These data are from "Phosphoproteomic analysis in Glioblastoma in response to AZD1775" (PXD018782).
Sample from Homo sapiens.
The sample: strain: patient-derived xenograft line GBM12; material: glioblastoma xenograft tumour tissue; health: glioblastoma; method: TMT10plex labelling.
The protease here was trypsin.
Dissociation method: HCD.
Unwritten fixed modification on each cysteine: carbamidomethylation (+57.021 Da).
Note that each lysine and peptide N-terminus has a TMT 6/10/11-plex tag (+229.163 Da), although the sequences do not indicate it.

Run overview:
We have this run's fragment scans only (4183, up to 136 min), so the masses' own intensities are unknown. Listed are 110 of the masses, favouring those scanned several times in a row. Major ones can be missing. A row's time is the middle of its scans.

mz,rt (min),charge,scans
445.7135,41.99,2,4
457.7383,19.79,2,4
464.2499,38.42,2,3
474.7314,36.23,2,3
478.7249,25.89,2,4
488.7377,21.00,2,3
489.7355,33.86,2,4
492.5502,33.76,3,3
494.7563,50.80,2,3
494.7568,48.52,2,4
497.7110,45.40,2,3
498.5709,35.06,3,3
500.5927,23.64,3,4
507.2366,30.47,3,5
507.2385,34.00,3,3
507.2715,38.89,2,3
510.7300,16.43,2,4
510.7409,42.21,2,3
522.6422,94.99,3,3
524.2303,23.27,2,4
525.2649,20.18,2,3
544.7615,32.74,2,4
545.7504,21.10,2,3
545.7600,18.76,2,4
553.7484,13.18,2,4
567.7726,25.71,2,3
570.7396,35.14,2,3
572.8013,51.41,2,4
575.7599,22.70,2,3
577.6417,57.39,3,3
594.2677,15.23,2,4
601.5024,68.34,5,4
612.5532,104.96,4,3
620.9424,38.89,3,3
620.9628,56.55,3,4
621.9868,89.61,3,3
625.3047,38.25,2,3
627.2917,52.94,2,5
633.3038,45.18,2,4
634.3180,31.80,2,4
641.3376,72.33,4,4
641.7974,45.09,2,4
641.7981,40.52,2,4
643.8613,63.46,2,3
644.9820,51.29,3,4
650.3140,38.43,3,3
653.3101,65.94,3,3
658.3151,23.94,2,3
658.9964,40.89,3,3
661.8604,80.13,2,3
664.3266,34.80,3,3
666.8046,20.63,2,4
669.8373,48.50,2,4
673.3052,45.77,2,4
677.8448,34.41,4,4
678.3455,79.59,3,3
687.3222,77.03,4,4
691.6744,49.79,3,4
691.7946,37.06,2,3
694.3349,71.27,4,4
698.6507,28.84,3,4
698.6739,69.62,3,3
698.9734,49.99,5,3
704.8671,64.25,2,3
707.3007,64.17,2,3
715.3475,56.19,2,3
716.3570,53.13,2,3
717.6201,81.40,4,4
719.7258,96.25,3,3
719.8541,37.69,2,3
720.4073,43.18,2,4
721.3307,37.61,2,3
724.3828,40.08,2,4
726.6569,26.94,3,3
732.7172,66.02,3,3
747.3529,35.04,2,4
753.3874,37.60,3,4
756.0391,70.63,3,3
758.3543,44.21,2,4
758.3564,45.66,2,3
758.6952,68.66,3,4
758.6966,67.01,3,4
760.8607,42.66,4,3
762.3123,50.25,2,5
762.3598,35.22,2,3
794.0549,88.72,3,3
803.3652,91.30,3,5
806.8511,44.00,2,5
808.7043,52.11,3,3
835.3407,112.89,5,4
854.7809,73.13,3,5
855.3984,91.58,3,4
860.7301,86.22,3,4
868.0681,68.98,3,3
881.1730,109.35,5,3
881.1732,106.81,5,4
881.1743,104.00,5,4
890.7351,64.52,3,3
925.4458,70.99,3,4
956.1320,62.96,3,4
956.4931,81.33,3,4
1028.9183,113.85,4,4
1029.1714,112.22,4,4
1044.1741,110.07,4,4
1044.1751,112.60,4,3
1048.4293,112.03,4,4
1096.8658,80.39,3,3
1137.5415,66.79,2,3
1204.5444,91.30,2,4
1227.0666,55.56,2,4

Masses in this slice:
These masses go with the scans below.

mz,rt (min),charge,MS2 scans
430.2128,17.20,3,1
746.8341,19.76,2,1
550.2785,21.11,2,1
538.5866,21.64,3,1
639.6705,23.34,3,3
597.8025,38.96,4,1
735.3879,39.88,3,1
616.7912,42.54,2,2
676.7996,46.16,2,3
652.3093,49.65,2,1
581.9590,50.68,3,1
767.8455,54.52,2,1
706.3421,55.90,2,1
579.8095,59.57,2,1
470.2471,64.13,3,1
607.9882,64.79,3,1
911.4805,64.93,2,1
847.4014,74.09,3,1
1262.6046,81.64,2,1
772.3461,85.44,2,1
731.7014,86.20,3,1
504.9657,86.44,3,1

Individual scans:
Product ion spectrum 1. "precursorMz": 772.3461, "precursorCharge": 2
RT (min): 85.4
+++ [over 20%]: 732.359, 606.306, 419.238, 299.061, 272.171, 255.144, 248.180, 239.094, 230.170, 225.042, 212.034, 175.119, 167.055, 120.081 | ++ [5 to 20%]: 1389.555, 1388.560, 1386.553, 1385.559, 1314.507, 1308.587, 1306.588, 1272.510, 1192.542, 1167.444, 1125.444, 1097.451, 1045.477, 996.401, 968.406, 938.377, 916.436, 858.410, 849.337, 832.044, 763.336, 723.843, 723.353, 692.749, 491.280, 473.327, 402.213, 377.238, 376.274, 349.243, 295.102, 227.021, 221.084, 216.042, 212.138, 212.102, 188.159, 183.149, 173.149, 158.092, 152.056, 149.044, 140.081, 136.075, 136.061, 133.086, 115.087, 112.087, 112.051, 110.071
Annotated peaks: 175.119 (y_1 +R), 272.171 (y_2 +P), 419.238 (y_3 +F), 938.377 (y_6 +Y(ph)FE), 1167.444 (y_8 +ND), 377.238 (b_1 +F), 491.280 (b_2 +N), 606.306 (b_3 +D), 849.337 (b_4 +Y(ph)), 996.401 (b_5 +F), 1125.444 (b_6 +E), 1272.510 (b_7 +F), 158.092 (y_1-NH3), 255.144 (y_2-NH3), 402.213 (y_3-NH3), 349.243 (a_1), 968.406 (a_5), 1097.451 (a_6), 723.353 (precursor-H3PO4++), 763.336 (precursor-H2O++), 112.087 (imm R-NH3), 120.081 (imm F), 136.075 (imm Y), 216.042 (imm Y(ph)), 230.170 (whole tag)
Top candidate: FNDY(ph)FEFPR, 99%

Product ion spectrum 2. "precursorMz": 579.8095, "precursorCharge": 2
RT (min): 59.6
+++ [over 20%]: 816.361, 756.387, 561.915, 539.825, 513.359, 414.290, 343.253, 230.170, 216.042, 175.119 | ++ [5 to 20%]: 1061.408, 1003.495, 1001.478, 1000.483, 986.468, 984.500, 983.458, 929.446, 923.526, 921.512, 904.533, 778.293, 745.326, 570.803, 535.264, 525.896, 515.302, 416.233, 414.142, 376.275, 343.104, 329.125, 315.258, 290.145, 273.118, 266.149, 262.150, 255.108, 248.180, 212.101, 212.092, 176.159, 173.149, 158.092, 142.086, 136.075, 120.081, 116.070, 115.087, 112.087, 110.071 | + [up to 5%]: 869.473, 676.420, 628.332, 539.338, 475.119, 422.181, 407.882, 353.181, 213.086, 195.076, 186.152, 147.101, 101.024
Annotated peaks: 175.119 (y_1 +R), 290.145 (y_2 +D), 745.326 (y_5 +VY(ph)I), 816.361 (y_6 +A), 343.253 (b_1 +L), 414.290 (b_2 +A), 513.359 (b_3 +V), 756.387 (b_4 +Y(ph)), 869.473 (b_5 +I), 984.500 (b_6 +D), 158.092 (y_1-NH3), 273.118 (y_2-NH3), 315.258 (a_1), 570.803 (precursor-H2O++), 414.142 (int AVY(ph)), 112.087 (imm R-NH3), 136.075 (imm Y), 216.042 (imm Y(ph)), 230.170 (whole tag)
Top candidate: LAVY(ph)IDR, 99%

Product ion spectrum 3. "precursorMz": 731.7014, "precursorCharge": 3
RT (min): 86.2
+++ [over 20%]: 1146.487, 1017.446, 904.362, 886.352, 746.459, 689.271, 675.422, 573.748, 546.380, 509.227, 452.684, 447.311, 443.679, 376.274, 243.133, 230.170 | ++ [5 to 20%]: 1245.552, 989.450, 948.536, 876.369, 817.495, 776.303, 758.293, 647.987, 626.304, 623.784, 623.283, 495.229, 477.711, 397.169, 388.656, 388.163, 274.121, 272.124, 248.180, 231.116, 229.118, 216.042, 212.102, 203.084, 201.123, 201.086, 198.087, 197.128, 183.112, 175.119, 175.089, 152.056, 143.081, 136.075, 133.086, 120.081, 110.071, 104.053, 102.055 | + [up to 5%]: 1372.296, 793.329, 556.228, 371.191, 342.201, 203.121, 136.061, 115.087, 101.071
Annotated peaks: 376.274 (y_1 +K), 447.311 (y_2 +A), 546.380 (y_3 +V), 675.422 (y_4 +E), 746.459 (y_5 +A), 817.495 (y_6 +A), 948.536 (y_7 +M), 626.304 (y_14+++), 689.271 (b_3 +SY(ph)E), 776.303 (b_4 +S), 904.362 (b_5 +Q), 1017.446 (b_6 +I), 1146.487 (b_7 +E), 1245.552 (b_8 +V), 758.293 (b_4-H2O), 886.352 (b_5-H2O), 876.369 (a_5), 989.450 (a_6), 115.087 (int AA-CO), 143.081 (int AA), 175.089 (int MA-CO), 201.086 (int AE), 201.123 (int EV-CO), 203.084 (int MA), 203.121 (int VM-CO), 229.118 (int EV), 231.116 (int VM), 243.133 (int IE), 272.124 (int AAE), 274.121 (int MAA), 342.201 (int IEV), 371.191 (int QIE), 101.071 (imm Q), 102.055 (imm E), 104.053 (imm M), 136.075 (imm Y), 216.042 (imm Y(ph)), 230.170 (whole tag)
Top candidate: SY(ph)ESQIEVMAAEVAK, 99%

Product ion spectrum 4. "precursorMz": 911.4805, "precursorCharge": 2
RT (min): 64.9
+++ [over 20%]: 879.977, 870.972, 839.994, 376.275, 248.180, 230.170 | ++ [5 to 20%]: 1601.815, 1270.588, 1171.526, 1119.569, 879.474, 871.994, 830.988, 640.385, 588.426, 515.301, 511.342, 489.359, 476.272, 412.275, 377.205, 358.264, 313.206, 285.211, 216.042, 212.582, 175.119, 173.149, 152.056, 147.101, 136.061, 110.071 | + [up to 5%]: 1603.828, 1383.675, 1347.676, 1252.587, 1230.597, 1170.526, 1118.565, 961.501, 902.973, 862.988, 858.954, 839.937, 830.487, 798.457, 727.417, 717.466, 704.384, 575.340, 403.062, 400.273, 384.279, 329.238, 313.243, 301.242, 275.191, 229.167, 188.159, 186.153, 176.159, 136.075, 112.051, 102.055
Annotated peaks: 376.275 (y_1 +K), 489.359 (y_2 +I), 588.426 (y_3 +V), 717.466 (y_4 +E), 1118.565 (y_7 +SAY(ph)), 377.205 (b_1 +M(ox)), 476.272 (b_2 +V), 575.340 (b_3 +V), 704.384 (b_4 +E), 358.264 (y_1-H2O), 412.275 (b_2-CH4SO), 511.342 (b_3-CH4SO), 640.385 (b_4-CH4SO), 727.417 (b_5-CH4SO), 798.457 (b_6-CH4SO), 1170.526 (b_8-CH4SO), 879.474 (precursor-CH4SO++), 102.055 (imm E), 136.075 (imm Y), 216.042 (imm Y(ph)), 230.170 (whole tag), 1171.526 (b_8-CH4SO M+1)
Top candidate: M(ox)VVESAY(ph)EVIK, 75%; M(ox)VVES(ph)AYEVIK, 25%
Too few site-determining ions to place the modification firmly.

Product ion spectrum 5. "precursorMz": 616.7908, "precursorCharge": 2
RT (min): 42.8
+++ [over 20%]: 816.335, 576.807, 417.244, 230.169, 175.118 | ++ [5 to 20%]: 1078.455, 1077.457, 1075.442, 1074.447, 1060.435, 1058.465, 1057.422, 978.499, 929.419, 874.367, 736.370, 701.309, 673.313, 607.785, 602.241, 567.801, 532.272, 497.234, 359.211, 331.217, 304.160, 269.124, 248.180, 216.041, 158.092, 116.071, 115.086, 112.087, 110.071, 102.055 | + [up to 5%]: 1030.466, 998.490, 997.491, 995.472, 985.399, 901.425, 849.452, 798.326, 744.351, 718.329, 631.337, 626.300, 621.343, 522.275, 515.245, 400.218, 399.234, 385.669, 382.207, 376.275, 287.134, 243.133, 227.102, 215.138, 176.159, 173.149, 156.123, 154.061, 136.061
Annotated peaks: 175.118 (y_1 +R), 304.160 (y_2 +E), 417.244 (y_3 +L), 532.272 (y_4 +D), 631.337 (y_5 +V), 874.367 (y_6 +Y(ph)), 359.211 (b_1 +E), 602.241 (b_2 +Y(ph)), 701.309 (b_3 +V), 816.335 (b_4 +D), 929.419 (b_5 +L), 1058.465 (b_6 +E), 158.092 (y_1-NH3), 287.134 (y_2-NH3), 399.234 (y_3-H2O), 400.218 (y_3-NH3), 515.245 (y_4-NH3), 798.326 (b_4-H2O), 331.217 (a_1), 673.313 (a_3), 901.425 (a_5), 1030.466 (a_6), 567.801 (precursor-H3PO4++), 607.785 (precursor-H2O++), 215.138 (int LE-CO), 243.133 (int LE), 102.055 (imm E), 112.087 (imm R-NH3), 216.041 (imm Y(ph)), 230.169 (whole tag)
Top candidate: EY(ph)VDLER, 99%

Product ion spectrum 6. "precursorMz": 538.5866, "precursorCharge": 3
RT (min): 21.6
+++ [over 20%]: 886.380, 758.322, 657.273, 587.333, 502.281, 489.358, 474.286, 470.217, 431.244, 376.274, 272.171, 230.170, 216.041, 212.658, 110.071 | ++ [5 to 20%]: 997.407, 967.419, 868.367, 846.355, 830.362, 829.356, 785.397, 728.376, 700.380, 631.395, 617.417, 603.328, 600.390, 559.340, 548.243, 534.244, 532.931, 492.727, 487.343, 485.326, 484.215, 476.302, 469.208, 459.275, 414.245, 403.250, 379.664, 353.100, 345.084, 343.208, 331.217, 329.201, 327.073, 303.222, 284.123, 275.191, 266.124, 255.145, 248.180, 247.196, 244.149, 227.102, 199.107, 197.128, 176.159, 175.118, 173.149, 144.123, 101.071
Annotated peaks: 175.118 (y_1 +R), 272.171 (y_2 +P), 343.208 (y_3 +A), 414.245 (y_4 +A), 657.273 (y_5 +Y(ph)), 758.322 (y_6 +T), 379.664 (y_6++), 829.356 (y_7 +A), 886.380 (y_8 +G), 431.244 (b_3 +GGS), 502.281 (b_4 +A), 728.376 (b_6 +PE), 785.397 (b_7 +G), 255.145 (y_2-NH3), 868.367 (y_8-H2O), 997.407 (y_9-H2O), 403.250 (a_3), 474.286 (a_4), 700.380 (a_6), 284.123 (int PEG), 216.041 (imm Y(ph)), 230.170 (whole tag)
Top candidate: GGSAPEGATY(ph)AAPR, 99%

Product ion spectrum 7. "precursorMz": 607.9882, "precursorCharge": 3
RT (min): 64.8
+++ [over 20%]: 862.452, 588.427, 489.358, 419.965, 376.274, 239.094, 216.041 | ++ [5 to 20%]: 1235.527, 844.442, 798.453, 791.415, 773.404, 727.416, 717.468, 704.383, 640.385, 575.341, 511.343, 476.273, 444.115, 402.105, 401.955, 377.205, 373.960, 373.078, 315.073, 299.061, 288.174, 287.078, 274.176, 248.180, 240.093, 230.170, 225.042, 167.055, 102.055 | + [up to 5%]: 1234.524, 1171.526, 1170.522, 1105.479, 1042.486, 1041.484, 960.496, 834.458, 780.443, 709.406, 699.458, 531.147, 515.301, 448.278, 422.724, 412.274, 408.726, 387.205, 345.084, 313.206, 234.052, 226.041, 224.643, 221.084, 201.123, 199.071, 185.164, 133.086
Annotated peaks: 376.274 (y_1 +K), 489.358 (y_2 +I), 588.427 (y_3 +V), 717.468 (y_4 +E), 960.496 (y_5 +Y(ph)), 377.205 (b_1 +M(ox)), 476.273 (b_2 +V), 575.341 (b_3 +V), 704.383 (b_4 +E), 791.415 (b_5 +S), 862.452 (b_6 +A), 1105.479 (b_7 +Y(ph)), 1234.524 (b_8 +E), 699.458 (y_4-H2O), 412.274 (b_2-CH4SO), 511.343 (b_3-CH4SO), 640.385 (b_4-CH4SO), 727.416 (b_5-CH4SO), 773.404 (b_5-H2O), 798.453 (b_6-CH4SO), 844.442 (b_6-H2O), 1041.484 (b_7-CH4SO), 1170.522 (b_8-CH4SO), 448.278 (a_2), 834.458 (a_6), 287.078 (int AY(ph)-CO), 315.073 (int AY(ph)), 345.084 (int Y(ph)E-CO), 373.078 (int Y(ph)E), 402.105 (int SAY(ph)), 444.115 (int AY(ph)E), 531.147 (int ESAY(ph)), 102.055 (imm E), 216.041 (imm Y(ph)), 230.170 (whole tag), 1042.486 (b_7-CH4SO M+1), 1171.526 (b_8-CH4SO M+1), 1235.527 (b_8 M+1)
Top candidate: M(ox)VVESAY(ph)EVIK, 99%

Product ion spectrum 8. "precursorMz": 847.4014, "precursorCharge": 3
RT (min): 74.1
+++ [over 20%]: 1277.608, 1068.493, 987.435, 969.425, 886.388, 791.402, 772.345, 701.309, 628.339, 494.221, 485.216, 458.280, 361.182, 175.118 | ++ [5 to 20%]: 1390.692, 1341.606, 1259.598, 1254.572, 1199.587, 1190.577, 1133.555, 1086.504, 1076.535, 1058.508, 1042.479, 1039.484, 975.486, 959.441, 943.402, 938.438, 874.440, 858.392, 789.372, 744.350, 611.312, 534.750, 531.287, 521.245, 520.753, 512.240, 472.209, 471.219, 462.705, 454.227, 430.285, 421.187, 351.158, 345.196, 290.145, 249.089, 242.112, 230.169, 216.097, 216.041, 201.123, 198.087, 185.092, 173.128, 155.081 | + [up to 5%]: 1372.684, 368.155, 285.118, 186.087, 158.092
Annotated peaks: 175.118 (y_1 +R), 290.145 (y_2 +D), 361.182 (y_3 +A), 531.287 (y_5 +GI), 628.339 (y_6 +P), 791.402 (y_7 +Y), 938.438 (y_8 +M(ox)), 1039.484 (y_9 +T), 1254.572 (y_12 +GGT), 1341.606 (y_13 +S), 345.196 (b_1 +D), 458.280 (b_2 +L), 701.309 (b_3 +Y(ph)), 772.345 (b_4 +A), 886.388 (b_5 +N), 987.435 (b_6 +T), 1086.504 (b_7 +V), 1199.587 (b_8 +L), 158.092 (y_1-NH3), 611.312 (y_6-NH3), 874.440 (y_8-CH4SO), 975.486 (y_9-CH4SO), 1076.535 (y_10-CH4SO), 1133.555 (y_11-CH4SO), 1190.577 (y_12-CH4SO), 1277.608 (y_13-CH4SO), 1390.692 (y_14-CH4SO), 969.425 (b_6-H2O), 1068.493 (b_7-H2O), 430.285 (a_2), 744.350 (a_4), 858.392 (a_5), 959.441 (a_6), 1058.508 (a_7), 155.081 (int PG), 173.128 (int TV-CO), 186.087 (int AN), 198.087 (int NT-H2O), 201.123 (int TV), 216.097 (int NT), 249.089 (int TM(ox)), 454.227 (int PGIAD), 216.041 (imm Y(ph)), 230.169 (whole tag)
Top candidate: DLY(ph)ANTVLSGGTTM(ox)YPGIADR, 99%

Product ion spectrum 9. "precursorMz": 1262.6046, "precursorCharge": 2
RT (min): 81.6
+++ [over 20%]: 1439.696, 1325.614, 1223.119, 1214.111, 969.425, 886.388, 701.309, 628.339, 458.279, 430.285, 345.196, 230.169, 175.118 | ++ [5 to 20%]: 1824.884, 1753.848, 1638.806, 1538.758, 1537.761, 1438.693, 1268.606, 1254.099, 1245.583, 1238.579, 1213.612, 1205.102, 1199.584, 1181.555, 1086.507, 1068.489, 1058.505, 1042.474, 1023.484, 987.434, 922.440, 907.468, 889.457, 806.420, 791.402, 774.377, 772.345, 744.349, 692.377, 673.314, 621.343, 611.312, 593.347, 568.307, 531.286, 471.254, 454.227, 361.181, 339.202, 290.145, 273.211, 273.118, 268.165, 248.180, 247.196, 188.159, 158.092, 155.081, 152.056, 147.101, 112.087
Relative to scan 8, the neutral mass is about 15.99 Da lighter. The peaks in common include scan 8's b_7, b_8, y_1, y_2, y_3, y_5, y_6 and y_7. Moved by the same mass: scan 8's y_8 to 922.440, y_9 to 1023.484, y_12 to 1238.579, y_13 to 1325.614.
Annotated peaks: 175.118 (y_1 +R), 290.145 (y_2 +D), 361.181 (y_3 +A), 531.286 (y_5 +GI), 628.339 (y_6 +P), 791.402 (y_7 +Y), 922.440 (y_8 +M), 1023.484 (y_9 +T), 1181.555 (y_11 +GT), 1238.579 (y_12 +G), 1325.614 (y_13 +S), 1438.693 (y_14 +L), 1537.761 (y_15 +V), 1638.806 (y_16 +T), 345.196 (b_1 +D), 458.279 (b_2 +L), 701.309 (b_3 +Y(ph)), 772.345 (b_4 +A), 886.388 (b_5 +N), 987.434 (b_6 +T), 1086.507 (b_7 +V), 1199.584 (b_8 +L), 158.092 (y_1-NH3), 273.118 (y_2-NH3), 611.312 (y_6-NH3), 774.377 (y_7-NH3), 969.425 (b_6-H2O), 1068.489 (b_7-H2O), 1268.606 (b_9-H2O), 430.285 (a_2), 673.314 (a_3), 744.349 (a_4), 1058.505 (a_7), 1213.612 (precursor-H3PO4++), 155.081 (int PG), 268.165 (int PGI), 339.202 (int PGIA), 454.227 (int PGIAD), 112.087 (imm R-NH3), 230.169 (whole tag), 1439.696 (y_14 M+1), 1538.758 (y_15 M+1)
Top candidate: DLY(ph)ANTVLSGGTTMYPGIADR, 99%

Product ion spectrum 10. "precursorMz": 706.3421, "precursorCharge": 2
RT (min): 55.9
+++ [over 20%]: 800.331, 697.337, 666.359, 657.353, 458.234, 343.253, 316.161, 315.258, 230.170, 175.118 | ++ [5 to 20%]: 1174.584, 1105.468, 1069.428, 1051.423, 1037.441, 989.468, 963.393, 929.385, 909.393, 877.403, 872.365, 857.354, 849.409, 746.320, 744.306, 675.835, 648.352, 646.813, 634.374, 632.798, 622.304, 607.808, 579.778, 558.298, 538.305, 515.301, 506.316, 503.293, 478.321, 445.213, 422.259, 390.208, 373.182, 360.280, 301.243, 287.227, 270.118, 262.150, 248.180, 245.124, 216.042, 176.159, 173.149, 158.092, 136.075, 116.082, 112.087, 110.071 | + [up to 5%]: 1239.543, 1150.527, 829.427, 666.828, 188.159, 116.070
Annotated peaks: -
Top candidate: no peptide assigned

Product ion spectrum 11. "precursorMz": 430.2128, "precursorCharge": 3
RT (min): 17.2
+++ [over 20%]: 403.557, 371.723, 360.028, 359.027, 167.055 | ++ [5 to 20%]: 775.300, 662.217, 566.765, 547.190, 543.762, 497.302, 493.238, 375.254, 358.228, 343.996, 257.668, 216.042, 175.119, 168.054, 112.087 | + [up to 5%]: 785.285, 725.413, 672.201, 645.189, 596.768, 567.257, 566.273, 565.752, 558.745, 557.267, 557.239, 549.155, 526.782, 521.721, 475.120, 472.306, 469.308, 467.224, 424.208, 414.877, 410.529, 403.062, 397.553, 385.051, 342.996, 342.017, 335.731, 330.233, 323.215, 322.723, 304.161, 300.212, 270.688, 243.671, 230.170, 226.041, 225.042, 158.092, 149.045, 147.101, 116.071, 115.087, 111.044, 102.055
Annotated peaks: 175.119 (y_1 +R), 304.161 (y_2 +E), 547.190 (y_3 +Y(ph)), 662.217 (y_4 +D), 775.300 (y_5 +L), 358.228 (b_1 +Q), 257.668 (b_2++ +R), 371.723 (b_4++ +LD), 493.238 (b_5++ +Y(ph)), 158.092 (y_1-NH3), 645.189 (y_4-NH3), 497.302 (b_2-NH3), 725.413 (b_4-NH3), 330.233 (a_1), 397.553 (precursor-H3PO4+++), 424.208 (precursor-H2O+++), 102.055 (imm E), 112.087 (imm R-NH3), 216.042 (imm Y(ph)), 230.170 (whole tag)
Top candidate: QRLDY(ph)ER, 99%

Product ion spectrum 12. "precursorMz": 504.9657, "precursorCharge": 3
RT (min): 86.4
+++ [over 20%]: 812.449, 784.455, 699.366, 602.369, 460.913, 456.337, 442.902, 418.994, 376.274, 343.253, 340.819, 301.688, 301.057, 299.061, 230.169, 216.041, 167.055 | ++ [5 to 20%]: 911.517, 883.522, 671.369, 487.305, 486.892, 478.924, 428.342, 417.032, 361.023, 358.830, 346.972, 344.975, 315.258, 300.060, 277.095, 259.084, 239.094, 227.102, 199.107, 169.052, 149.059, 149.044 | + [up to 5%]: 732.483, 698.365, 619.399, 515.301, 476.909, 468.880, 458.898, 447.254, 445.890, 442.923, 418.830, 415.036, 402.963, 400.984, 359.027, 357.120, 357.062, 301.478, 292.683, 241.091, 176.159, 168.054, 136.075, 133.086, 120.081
Annotated peaks: 376.274 (y_1 +K), 602.369 (y_3 +PE), 301.688 (y_3++), 343.253 (b_1 +L), 456.337 (b_2 +I), 699.366 (b_3 +Y(ph)), 812.449 (b_4 +L), 911.517 (b_5 +V), 487.305 (y_2-H2O), 292.683 (y_3-H2O++), 315.258 (a_1), 428.342 (a_2), 671.369 (a_3), 784.455 (a_4), 883.522 (a_5), 199.107 (int PE-CO), 227.102 (int PE), 357.120 (int IY(ph)), 136.075 (imm Y), 216.041 (imm Y(ph)), 230.169 (whole tag)
Top candidate: LIY(ph)LVPEK, 99%

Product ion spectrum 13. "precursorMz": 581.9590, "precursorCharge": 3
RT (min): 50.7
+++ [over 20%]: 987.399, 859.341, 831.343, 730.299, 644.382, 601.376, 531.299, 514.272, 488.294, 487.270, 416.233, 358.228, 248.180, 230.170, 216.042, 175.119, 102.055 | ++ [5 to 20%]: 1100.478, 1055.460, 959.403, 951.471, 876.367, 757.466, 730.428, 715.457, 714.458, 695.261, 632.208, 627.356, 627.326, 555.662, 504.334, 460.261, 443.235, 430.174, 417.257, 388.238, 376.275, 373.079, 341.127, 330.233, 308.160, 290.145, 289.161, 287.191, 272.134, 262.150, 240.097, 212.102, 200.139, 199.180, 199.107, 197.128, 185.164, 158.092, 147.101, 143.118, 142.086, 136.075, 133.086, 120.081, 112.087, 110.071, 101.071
Annotated peaks: -
Top candidate: no confident match

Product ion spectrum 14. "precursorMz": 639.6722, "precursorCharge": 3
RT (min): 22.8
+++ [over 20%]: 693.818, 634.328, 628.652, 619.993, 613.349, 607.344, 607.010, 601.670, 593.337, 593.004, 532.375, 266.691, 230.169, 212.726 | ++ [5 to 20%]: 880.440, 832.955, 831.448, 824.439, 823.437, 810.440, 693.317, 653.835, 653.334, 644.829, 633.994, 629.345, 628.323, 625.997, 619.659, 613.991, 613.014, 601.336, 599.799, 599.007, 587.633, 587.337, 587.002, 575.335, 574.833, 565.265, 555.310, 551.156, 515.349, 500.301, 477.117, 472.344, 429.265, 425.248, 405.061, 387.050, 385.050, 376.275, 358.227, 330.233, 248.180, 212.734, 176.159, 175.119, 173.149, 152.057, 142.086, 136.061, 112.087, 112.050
Annotated peaks: 175.119 (y_1 +R), 532.375 (y_2 +K), 266.691 (y_2++), 644.829 (y_7++), 358.227 (b_1 +Q), 429.265 (b_2 +A), 500.301 (b_3 +A), 629.345 (b_4 +E), 693.317 (b_9++), 515.349 (y_2-NH3), 330.233 (a_1), 607.010 (precursor-H3PO4+++), 633.994 (precursor-NH3+++), 112.087 (imm R-NH3), 230.169 (whole tag)
Top candidate: QAAEY(ph)REIDKR, 99%

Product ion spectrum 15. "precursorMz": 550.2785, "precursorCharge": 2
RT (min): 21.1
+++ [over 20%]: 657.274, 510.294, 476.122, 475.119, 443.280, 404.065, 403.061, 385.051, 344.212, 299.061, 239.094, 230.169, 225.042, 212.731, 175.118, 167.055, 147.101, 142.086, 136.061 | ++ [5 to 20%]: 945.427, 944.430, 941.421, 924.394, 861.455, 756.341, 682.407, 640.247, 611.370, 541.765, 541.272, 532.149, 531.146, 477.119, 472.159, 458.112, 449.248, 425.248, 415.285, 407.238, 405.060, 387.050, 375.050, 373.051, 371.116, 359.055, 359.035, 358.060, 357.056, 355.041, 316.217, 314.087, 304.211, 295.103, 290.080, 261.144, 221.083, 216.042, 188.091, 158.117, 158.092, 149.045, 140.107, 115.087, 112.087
Annotated peaks: 175.118 (y_1 +R), 657.274 (y_5), 756.341 (y_6 +V), 344.212 (b_1 +N), 443.280 (b_2 +V), 611.370 (b_4 +PA), 682.407 (b_5 +A), 158.092 (y_1-NH3), 472.159 (y_3-NH3), 640.247 (y_5-NH3), 316.217 (a_1), 415.285 (a_2), 541.272 (precursor-H2O++), 541.765 (precursor-NH3++), 112.087 (imm R-NH3), 216.042 (imm Y(ph)), 230.169 (whole tag)
Top candidate: NVPAAY(ph)R, 99%

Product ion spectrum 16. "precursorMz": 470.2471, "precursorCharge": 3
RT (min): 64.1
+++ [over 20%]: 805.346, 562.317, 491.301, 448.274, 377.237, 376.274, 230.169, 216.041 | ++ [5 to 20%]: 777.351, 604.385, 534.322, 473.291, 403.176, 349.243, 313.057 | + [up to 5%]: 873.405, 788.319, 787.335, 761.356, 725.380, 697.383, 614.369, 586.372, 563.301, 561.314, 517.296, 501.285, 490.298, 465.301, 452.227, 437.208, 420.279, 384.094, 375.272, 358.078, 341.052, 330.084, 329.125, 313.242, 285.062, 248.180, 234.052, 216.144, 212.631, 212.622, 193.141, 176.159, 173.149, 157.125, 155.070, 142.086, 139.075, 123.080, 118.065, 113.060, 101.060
Annotated peaks: 376.274 (y_1 +K), 491.301 (y_2 +D), 604.385 (y_3 +I), 377.237 (b_1 +F), 448.274 (b_2 +A), 562.317 (b_3 +N), 805.346 (b_4 +Y(ph)), 473.291 (y_2-H2O), 586.372 (y_3-H2O), 787.335 (b_4-H2O), 788.319 (b_4-NH3), 349.243 (a_1), 420.279 (a_2), 534.322 (a_3), 777.351 (a_4), 330.084 (int NY(ph)-CO), 358.078 (int NY(ph)), 216.041 (imm Y(ph)), 230.169 (whole tag)
Top candidate: FANY(ph)IDK, 99%

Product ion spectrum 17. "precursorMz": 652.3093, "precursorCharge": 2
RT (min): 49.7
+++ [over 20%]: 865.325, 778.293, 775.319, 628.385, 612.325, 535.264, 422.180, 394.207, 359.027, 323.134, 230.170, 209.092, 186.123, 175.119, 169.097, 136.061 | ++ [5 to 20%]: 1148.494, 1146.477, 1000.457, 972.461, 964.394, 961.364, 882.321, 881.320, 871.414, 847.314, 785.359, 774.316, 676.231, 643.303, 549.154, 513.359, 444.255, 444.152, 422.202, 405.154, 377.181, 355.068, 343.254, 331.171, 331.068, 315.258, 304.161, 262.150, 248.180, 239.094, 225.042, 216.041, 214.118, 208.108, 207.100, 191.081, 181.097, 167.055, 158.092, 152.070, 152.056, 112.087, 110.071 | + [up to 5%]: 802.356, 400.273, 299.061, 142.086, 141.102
Annotated peaks: 175.119 (y_1 +R), 304.161 (y_2 +E), 676.231 (y_4 +Y(ph)E), 961.364 (y_7 +GLD), 343.254 (b_1 +L), 400.273 (b_2 +G), 513.359 (b_3 +L), 628.385 (b_4 +D), 871.414 (b_5 +Y(ph)), 1000.457 (b_6 +E), 158.092 (y_1-NH3), 315.258 (a_1), 972.461 (a_6), 643.303 (precursor-H2O++), 112.087 (imm R-NH3), 216.041 (imm Y(ph)), 230.170 (whole tag)
Top candidate: LGLDY(ph)EER, 99%

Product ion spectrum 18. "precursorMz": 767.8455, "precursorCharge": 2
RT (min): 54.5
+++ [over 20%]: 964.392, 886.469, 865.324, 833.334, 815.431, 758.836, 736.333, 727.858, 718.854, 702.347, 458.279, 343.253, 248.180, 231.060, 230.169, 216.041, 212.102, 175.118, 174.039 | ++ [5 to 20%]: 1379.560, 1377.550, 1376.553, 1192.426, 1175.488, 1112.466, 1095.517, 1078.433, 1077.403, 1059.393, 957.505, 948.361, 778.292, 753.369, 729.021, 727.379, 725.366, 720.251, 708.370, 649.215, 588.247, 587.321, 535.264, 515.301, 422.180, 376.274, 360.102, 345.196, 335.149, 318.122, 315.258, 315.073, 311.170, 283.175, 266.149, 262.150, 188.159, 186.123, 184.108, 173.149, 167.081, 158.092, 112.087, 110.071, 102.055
Annotated peaks: 175.118 (y_1 +R), 335.149 (y_2 +C), 649.215 (y_4 +AY(ph)), 720.251 (y_5 +A), 833.334 (y_6 +L), 948.361 (y_7 +D), 1077.403 (y_8 +E), 1192.426 (y_9 +D), 343.253 (b_1 +L), 458.279 (b_2 +D), 587.321 (b_3 +E), 702.347 (b_4 +D), 815.431 (b_5 +L), 886.469 (b_6 +A), 957.505 (b_7 +A), 158.092 (y_1-NH3), 318.122 (y_2-NH3), 1059.393 (y_8-H2O), 315.258 (a_1), 718.854 (precursor-H3PO4++), 758.836 (precursor-H2O++), 360.102 (int DED), 102.055 (imm E), 112.087 (imm R-NH3), 216.041 (imm Y(ph)), 230.169 (whole tag)
Top candidate: LDEDLAAY(ph)CR, 99%

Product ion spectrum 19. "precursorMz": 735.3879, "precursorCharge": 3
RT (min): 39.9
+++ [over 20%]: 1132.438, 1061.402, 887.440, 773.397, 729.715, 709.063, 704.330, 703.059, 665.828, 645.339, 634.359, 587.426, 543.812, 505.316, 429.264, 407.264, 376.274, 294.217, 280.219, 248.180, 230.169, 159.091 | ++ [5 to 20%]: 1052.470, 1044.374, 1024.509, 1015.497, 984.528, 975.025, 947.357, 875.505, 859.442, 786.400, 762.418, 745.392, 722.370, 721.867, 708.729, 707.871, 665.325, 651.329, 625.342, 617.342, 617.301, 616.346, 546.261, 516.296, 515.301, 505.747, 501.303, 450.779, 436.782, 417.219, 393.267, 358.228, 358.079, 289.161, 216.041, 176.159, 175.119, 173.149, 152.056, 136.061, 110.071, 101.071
Annotated peaks: 376.274 (y_1 +K), 505.316 (y_2 +E), 634.359 (y_3 +E), 762.418 (y_4 +Q), 875.505 (y_5 +L), 587.426 (b_1 +K), 294.217 (b_1++), 407.264 (b_3++ +PE), 450.779 (b_4++ +S), 515.301 (b_5++ +E), 543.812 (b_6++ +G), 665.325 (b_7++ +Y(ph)), 721.867 (b_8++ +L), 616.346 (y_3-H2O), 745.392 (y_4-NH3), 729.715 (precursor-NH3+++), 101.071 (imm Q), 216.041 (imm Y(ph)), 230.169 (whole tag), 665.828 (b_7++ M+1), 722.370 (b_8++ M+1)
Top candidate: KPESEGY(ph)LQEEK, 99%

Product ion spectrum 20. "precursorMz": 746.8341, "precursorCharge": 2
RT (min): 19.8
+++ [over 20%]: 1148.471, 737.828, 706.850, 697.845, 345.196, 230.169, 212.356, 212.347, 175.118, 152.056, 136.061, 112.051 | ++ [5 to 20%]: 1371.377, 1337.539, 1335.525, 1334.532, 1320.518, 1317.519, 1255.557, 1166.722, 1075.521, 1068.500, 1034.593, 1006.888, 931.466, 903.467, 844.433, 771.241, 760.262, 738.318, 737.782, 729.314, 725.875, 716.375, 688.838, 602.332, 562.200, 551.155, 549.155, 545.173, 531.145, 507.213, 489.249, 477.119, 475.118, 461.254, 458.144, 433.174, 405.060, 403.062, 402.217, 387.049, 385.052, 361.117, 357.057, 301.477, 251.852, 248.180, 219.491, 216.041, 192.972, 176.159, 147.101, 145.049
Annotated peaks: 175.118 (y_1 +R), 562.200 (y_4 +SGY(ph)), 1148.471 (y_10), 345.196 (b_1 +D), 402.217 (b_2 +G), 489.249 (b_3 +S), 602.332 (b_4 +L), 716.375 (b_5 +N), 844.433 (b_6 +Q), 931.466 (b_7 +S), 1075.521 (b_9 +SG), 458.144 (y_3-NH3), 545.173 (y_4-NH3), 760.262 (y_6-NH3), 461.254 (a_3), 903.467 (a_7), 697.845 (precursor-H3PO4++), 737.828 (precursor-H2O++), 738.318 (precursor-NH3++), 475.118 (int SSGY(ph)), 216.041 (imm Y(ph)), 230.169 (whole tag)
Top candidate: DGSLNQSSGY(ph)R, 99%

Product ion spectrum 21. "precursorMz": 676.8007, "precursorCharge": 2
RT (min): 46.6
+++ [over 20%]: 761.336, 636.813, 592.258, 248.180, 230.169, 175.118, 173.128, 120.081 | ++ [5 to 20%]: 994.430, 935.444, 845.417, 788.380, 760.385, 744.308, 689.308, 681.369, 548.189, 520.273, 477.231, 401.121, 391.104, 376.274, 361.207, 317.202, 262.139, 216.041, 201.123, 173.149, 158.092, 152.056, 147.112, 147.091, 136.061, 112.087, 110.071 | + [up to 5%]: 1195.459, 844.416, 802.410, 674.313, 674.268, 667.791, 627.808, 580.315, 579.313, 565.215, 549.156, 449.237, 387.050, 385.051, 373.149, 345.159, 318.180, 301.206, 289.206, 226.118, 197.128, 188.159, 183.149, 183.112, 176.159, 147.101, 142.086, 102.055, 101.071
Annotated peaks: 175.118 (y_1 +R), 565.215 (y_3 +FY(ph)), 761.336 (y_5 +PV), 317.202 (b_1 +S), 477.231 (b_2 +C), 592.258 (b_3 +D), 689.308 (b_4 +P), 788.380 (b_5 +V), 935.444 (b_6 +F), 158.092 (y_1-NH3), 401.121 (y_2-NH3), 548.189 (y_3-NH3), 744.308 (y_5-NH3), 289.206 (a_1), 449.237 (a_2), 760.385 (a_5), 627.808 (precursor-H3PO4++), 667.791 (precursor-H2O++), 197.128 (int PV), 391.104 (int FY(ph)), 112.087 (imm R-NH3), 120.081 (imm F), 216.041 (imm Y(ph)), 230.169 (whole tag)
Top candidate: SCDPVFY(ph)R, 99%

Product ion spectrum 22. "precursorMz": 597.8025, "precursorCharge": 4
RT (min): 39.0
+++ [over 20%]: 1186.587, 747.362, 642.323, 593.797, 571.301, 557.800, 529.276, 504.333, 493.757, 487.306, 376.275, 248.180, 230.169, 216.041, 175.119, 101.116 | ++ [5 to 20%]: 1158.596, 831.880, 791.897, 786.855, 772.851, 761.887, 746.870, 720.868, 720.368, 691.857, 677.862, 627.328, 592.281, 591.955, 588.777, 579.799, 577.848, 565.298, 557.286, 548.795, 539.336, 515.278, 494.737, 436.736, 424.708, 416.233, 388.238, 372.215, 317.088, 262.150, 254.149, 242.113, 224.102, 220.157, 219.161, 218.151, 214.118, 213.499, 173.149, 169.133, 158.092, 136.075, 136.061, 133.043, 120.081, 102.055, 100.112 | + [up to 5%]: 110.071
Annotated peaks: 376.275 (y_1 +K), 504.333 (y_2 +Q), 747.362 (y_3 +Y(ph)), 424.708 (y_4++ +T), 372.215 (b_4++), 436.736 (b_5++ +E), 493.757 (b_6++ +N), 529.276 (b_7++ +A), 1186.587 (b_8 +E), 593.797 (b_8++), 642.323 (b_9++ +P), 691.857 (b_10++ +V), 720.368 (b_11++ +G), 487.306 (y_2-NH3), 494.737 (y_6-H2O++), 761.887 (b_12-H2O++), 1158.596 (a_8), 254.149 (int PVG), 102.055 (imm E), 136.075 (imm Y), 216.041 (imm Y(ph)), 230.169 (whole tag), 720.868 (b_11++ M+1)
Top candidate: LREDENAEPVGTTY(ph)QK, 99%

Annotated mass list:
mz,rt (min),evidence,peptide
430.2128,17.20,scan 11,QRLDY(ph)ER
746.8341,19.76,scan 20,DGSLNQSSGY(ph)R
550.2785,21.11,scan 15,NVPAAY(ph)R
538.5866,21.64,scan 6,GGSAPEGATY(ph)AAPR
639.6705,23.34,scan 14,QAAEY(ph)REIDKR
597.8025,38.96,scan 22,LREDENAEPVGTTY(ph)QK
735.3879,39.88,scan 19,KPESEGY(ph)LQEEK
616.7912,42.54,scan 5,EY(ph)VDLER
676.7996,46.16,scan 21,SCDPVFY(ph)R
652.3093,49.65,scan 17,LGLDY(ph)EER
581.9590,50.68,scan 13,unknown
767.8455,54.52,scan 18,LDEDLAAY(ph)CR
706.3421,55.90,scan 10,unknown
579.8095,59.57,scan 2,LAVY(ph)IDR
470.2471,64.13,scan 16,FANY(ph)IDK
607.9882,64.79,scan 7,M(ox)VVESAY(ph)EVIK
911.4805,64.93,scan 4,M(ox)VVESAY(ph)EVIK (site uncertain)
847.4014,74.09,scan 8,DLY(ph)ANTVLSGGTTM(ox)YPGIADR
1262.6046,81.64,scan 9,DLY(ph)ANTVLSGGTTMYPGIADR
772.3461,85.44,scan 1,FNDY(ph)FEFPR
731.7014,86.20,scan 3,SY(ph)ESQIEVMAAEVAK
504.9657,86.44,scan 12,LIY(ph)LVPEK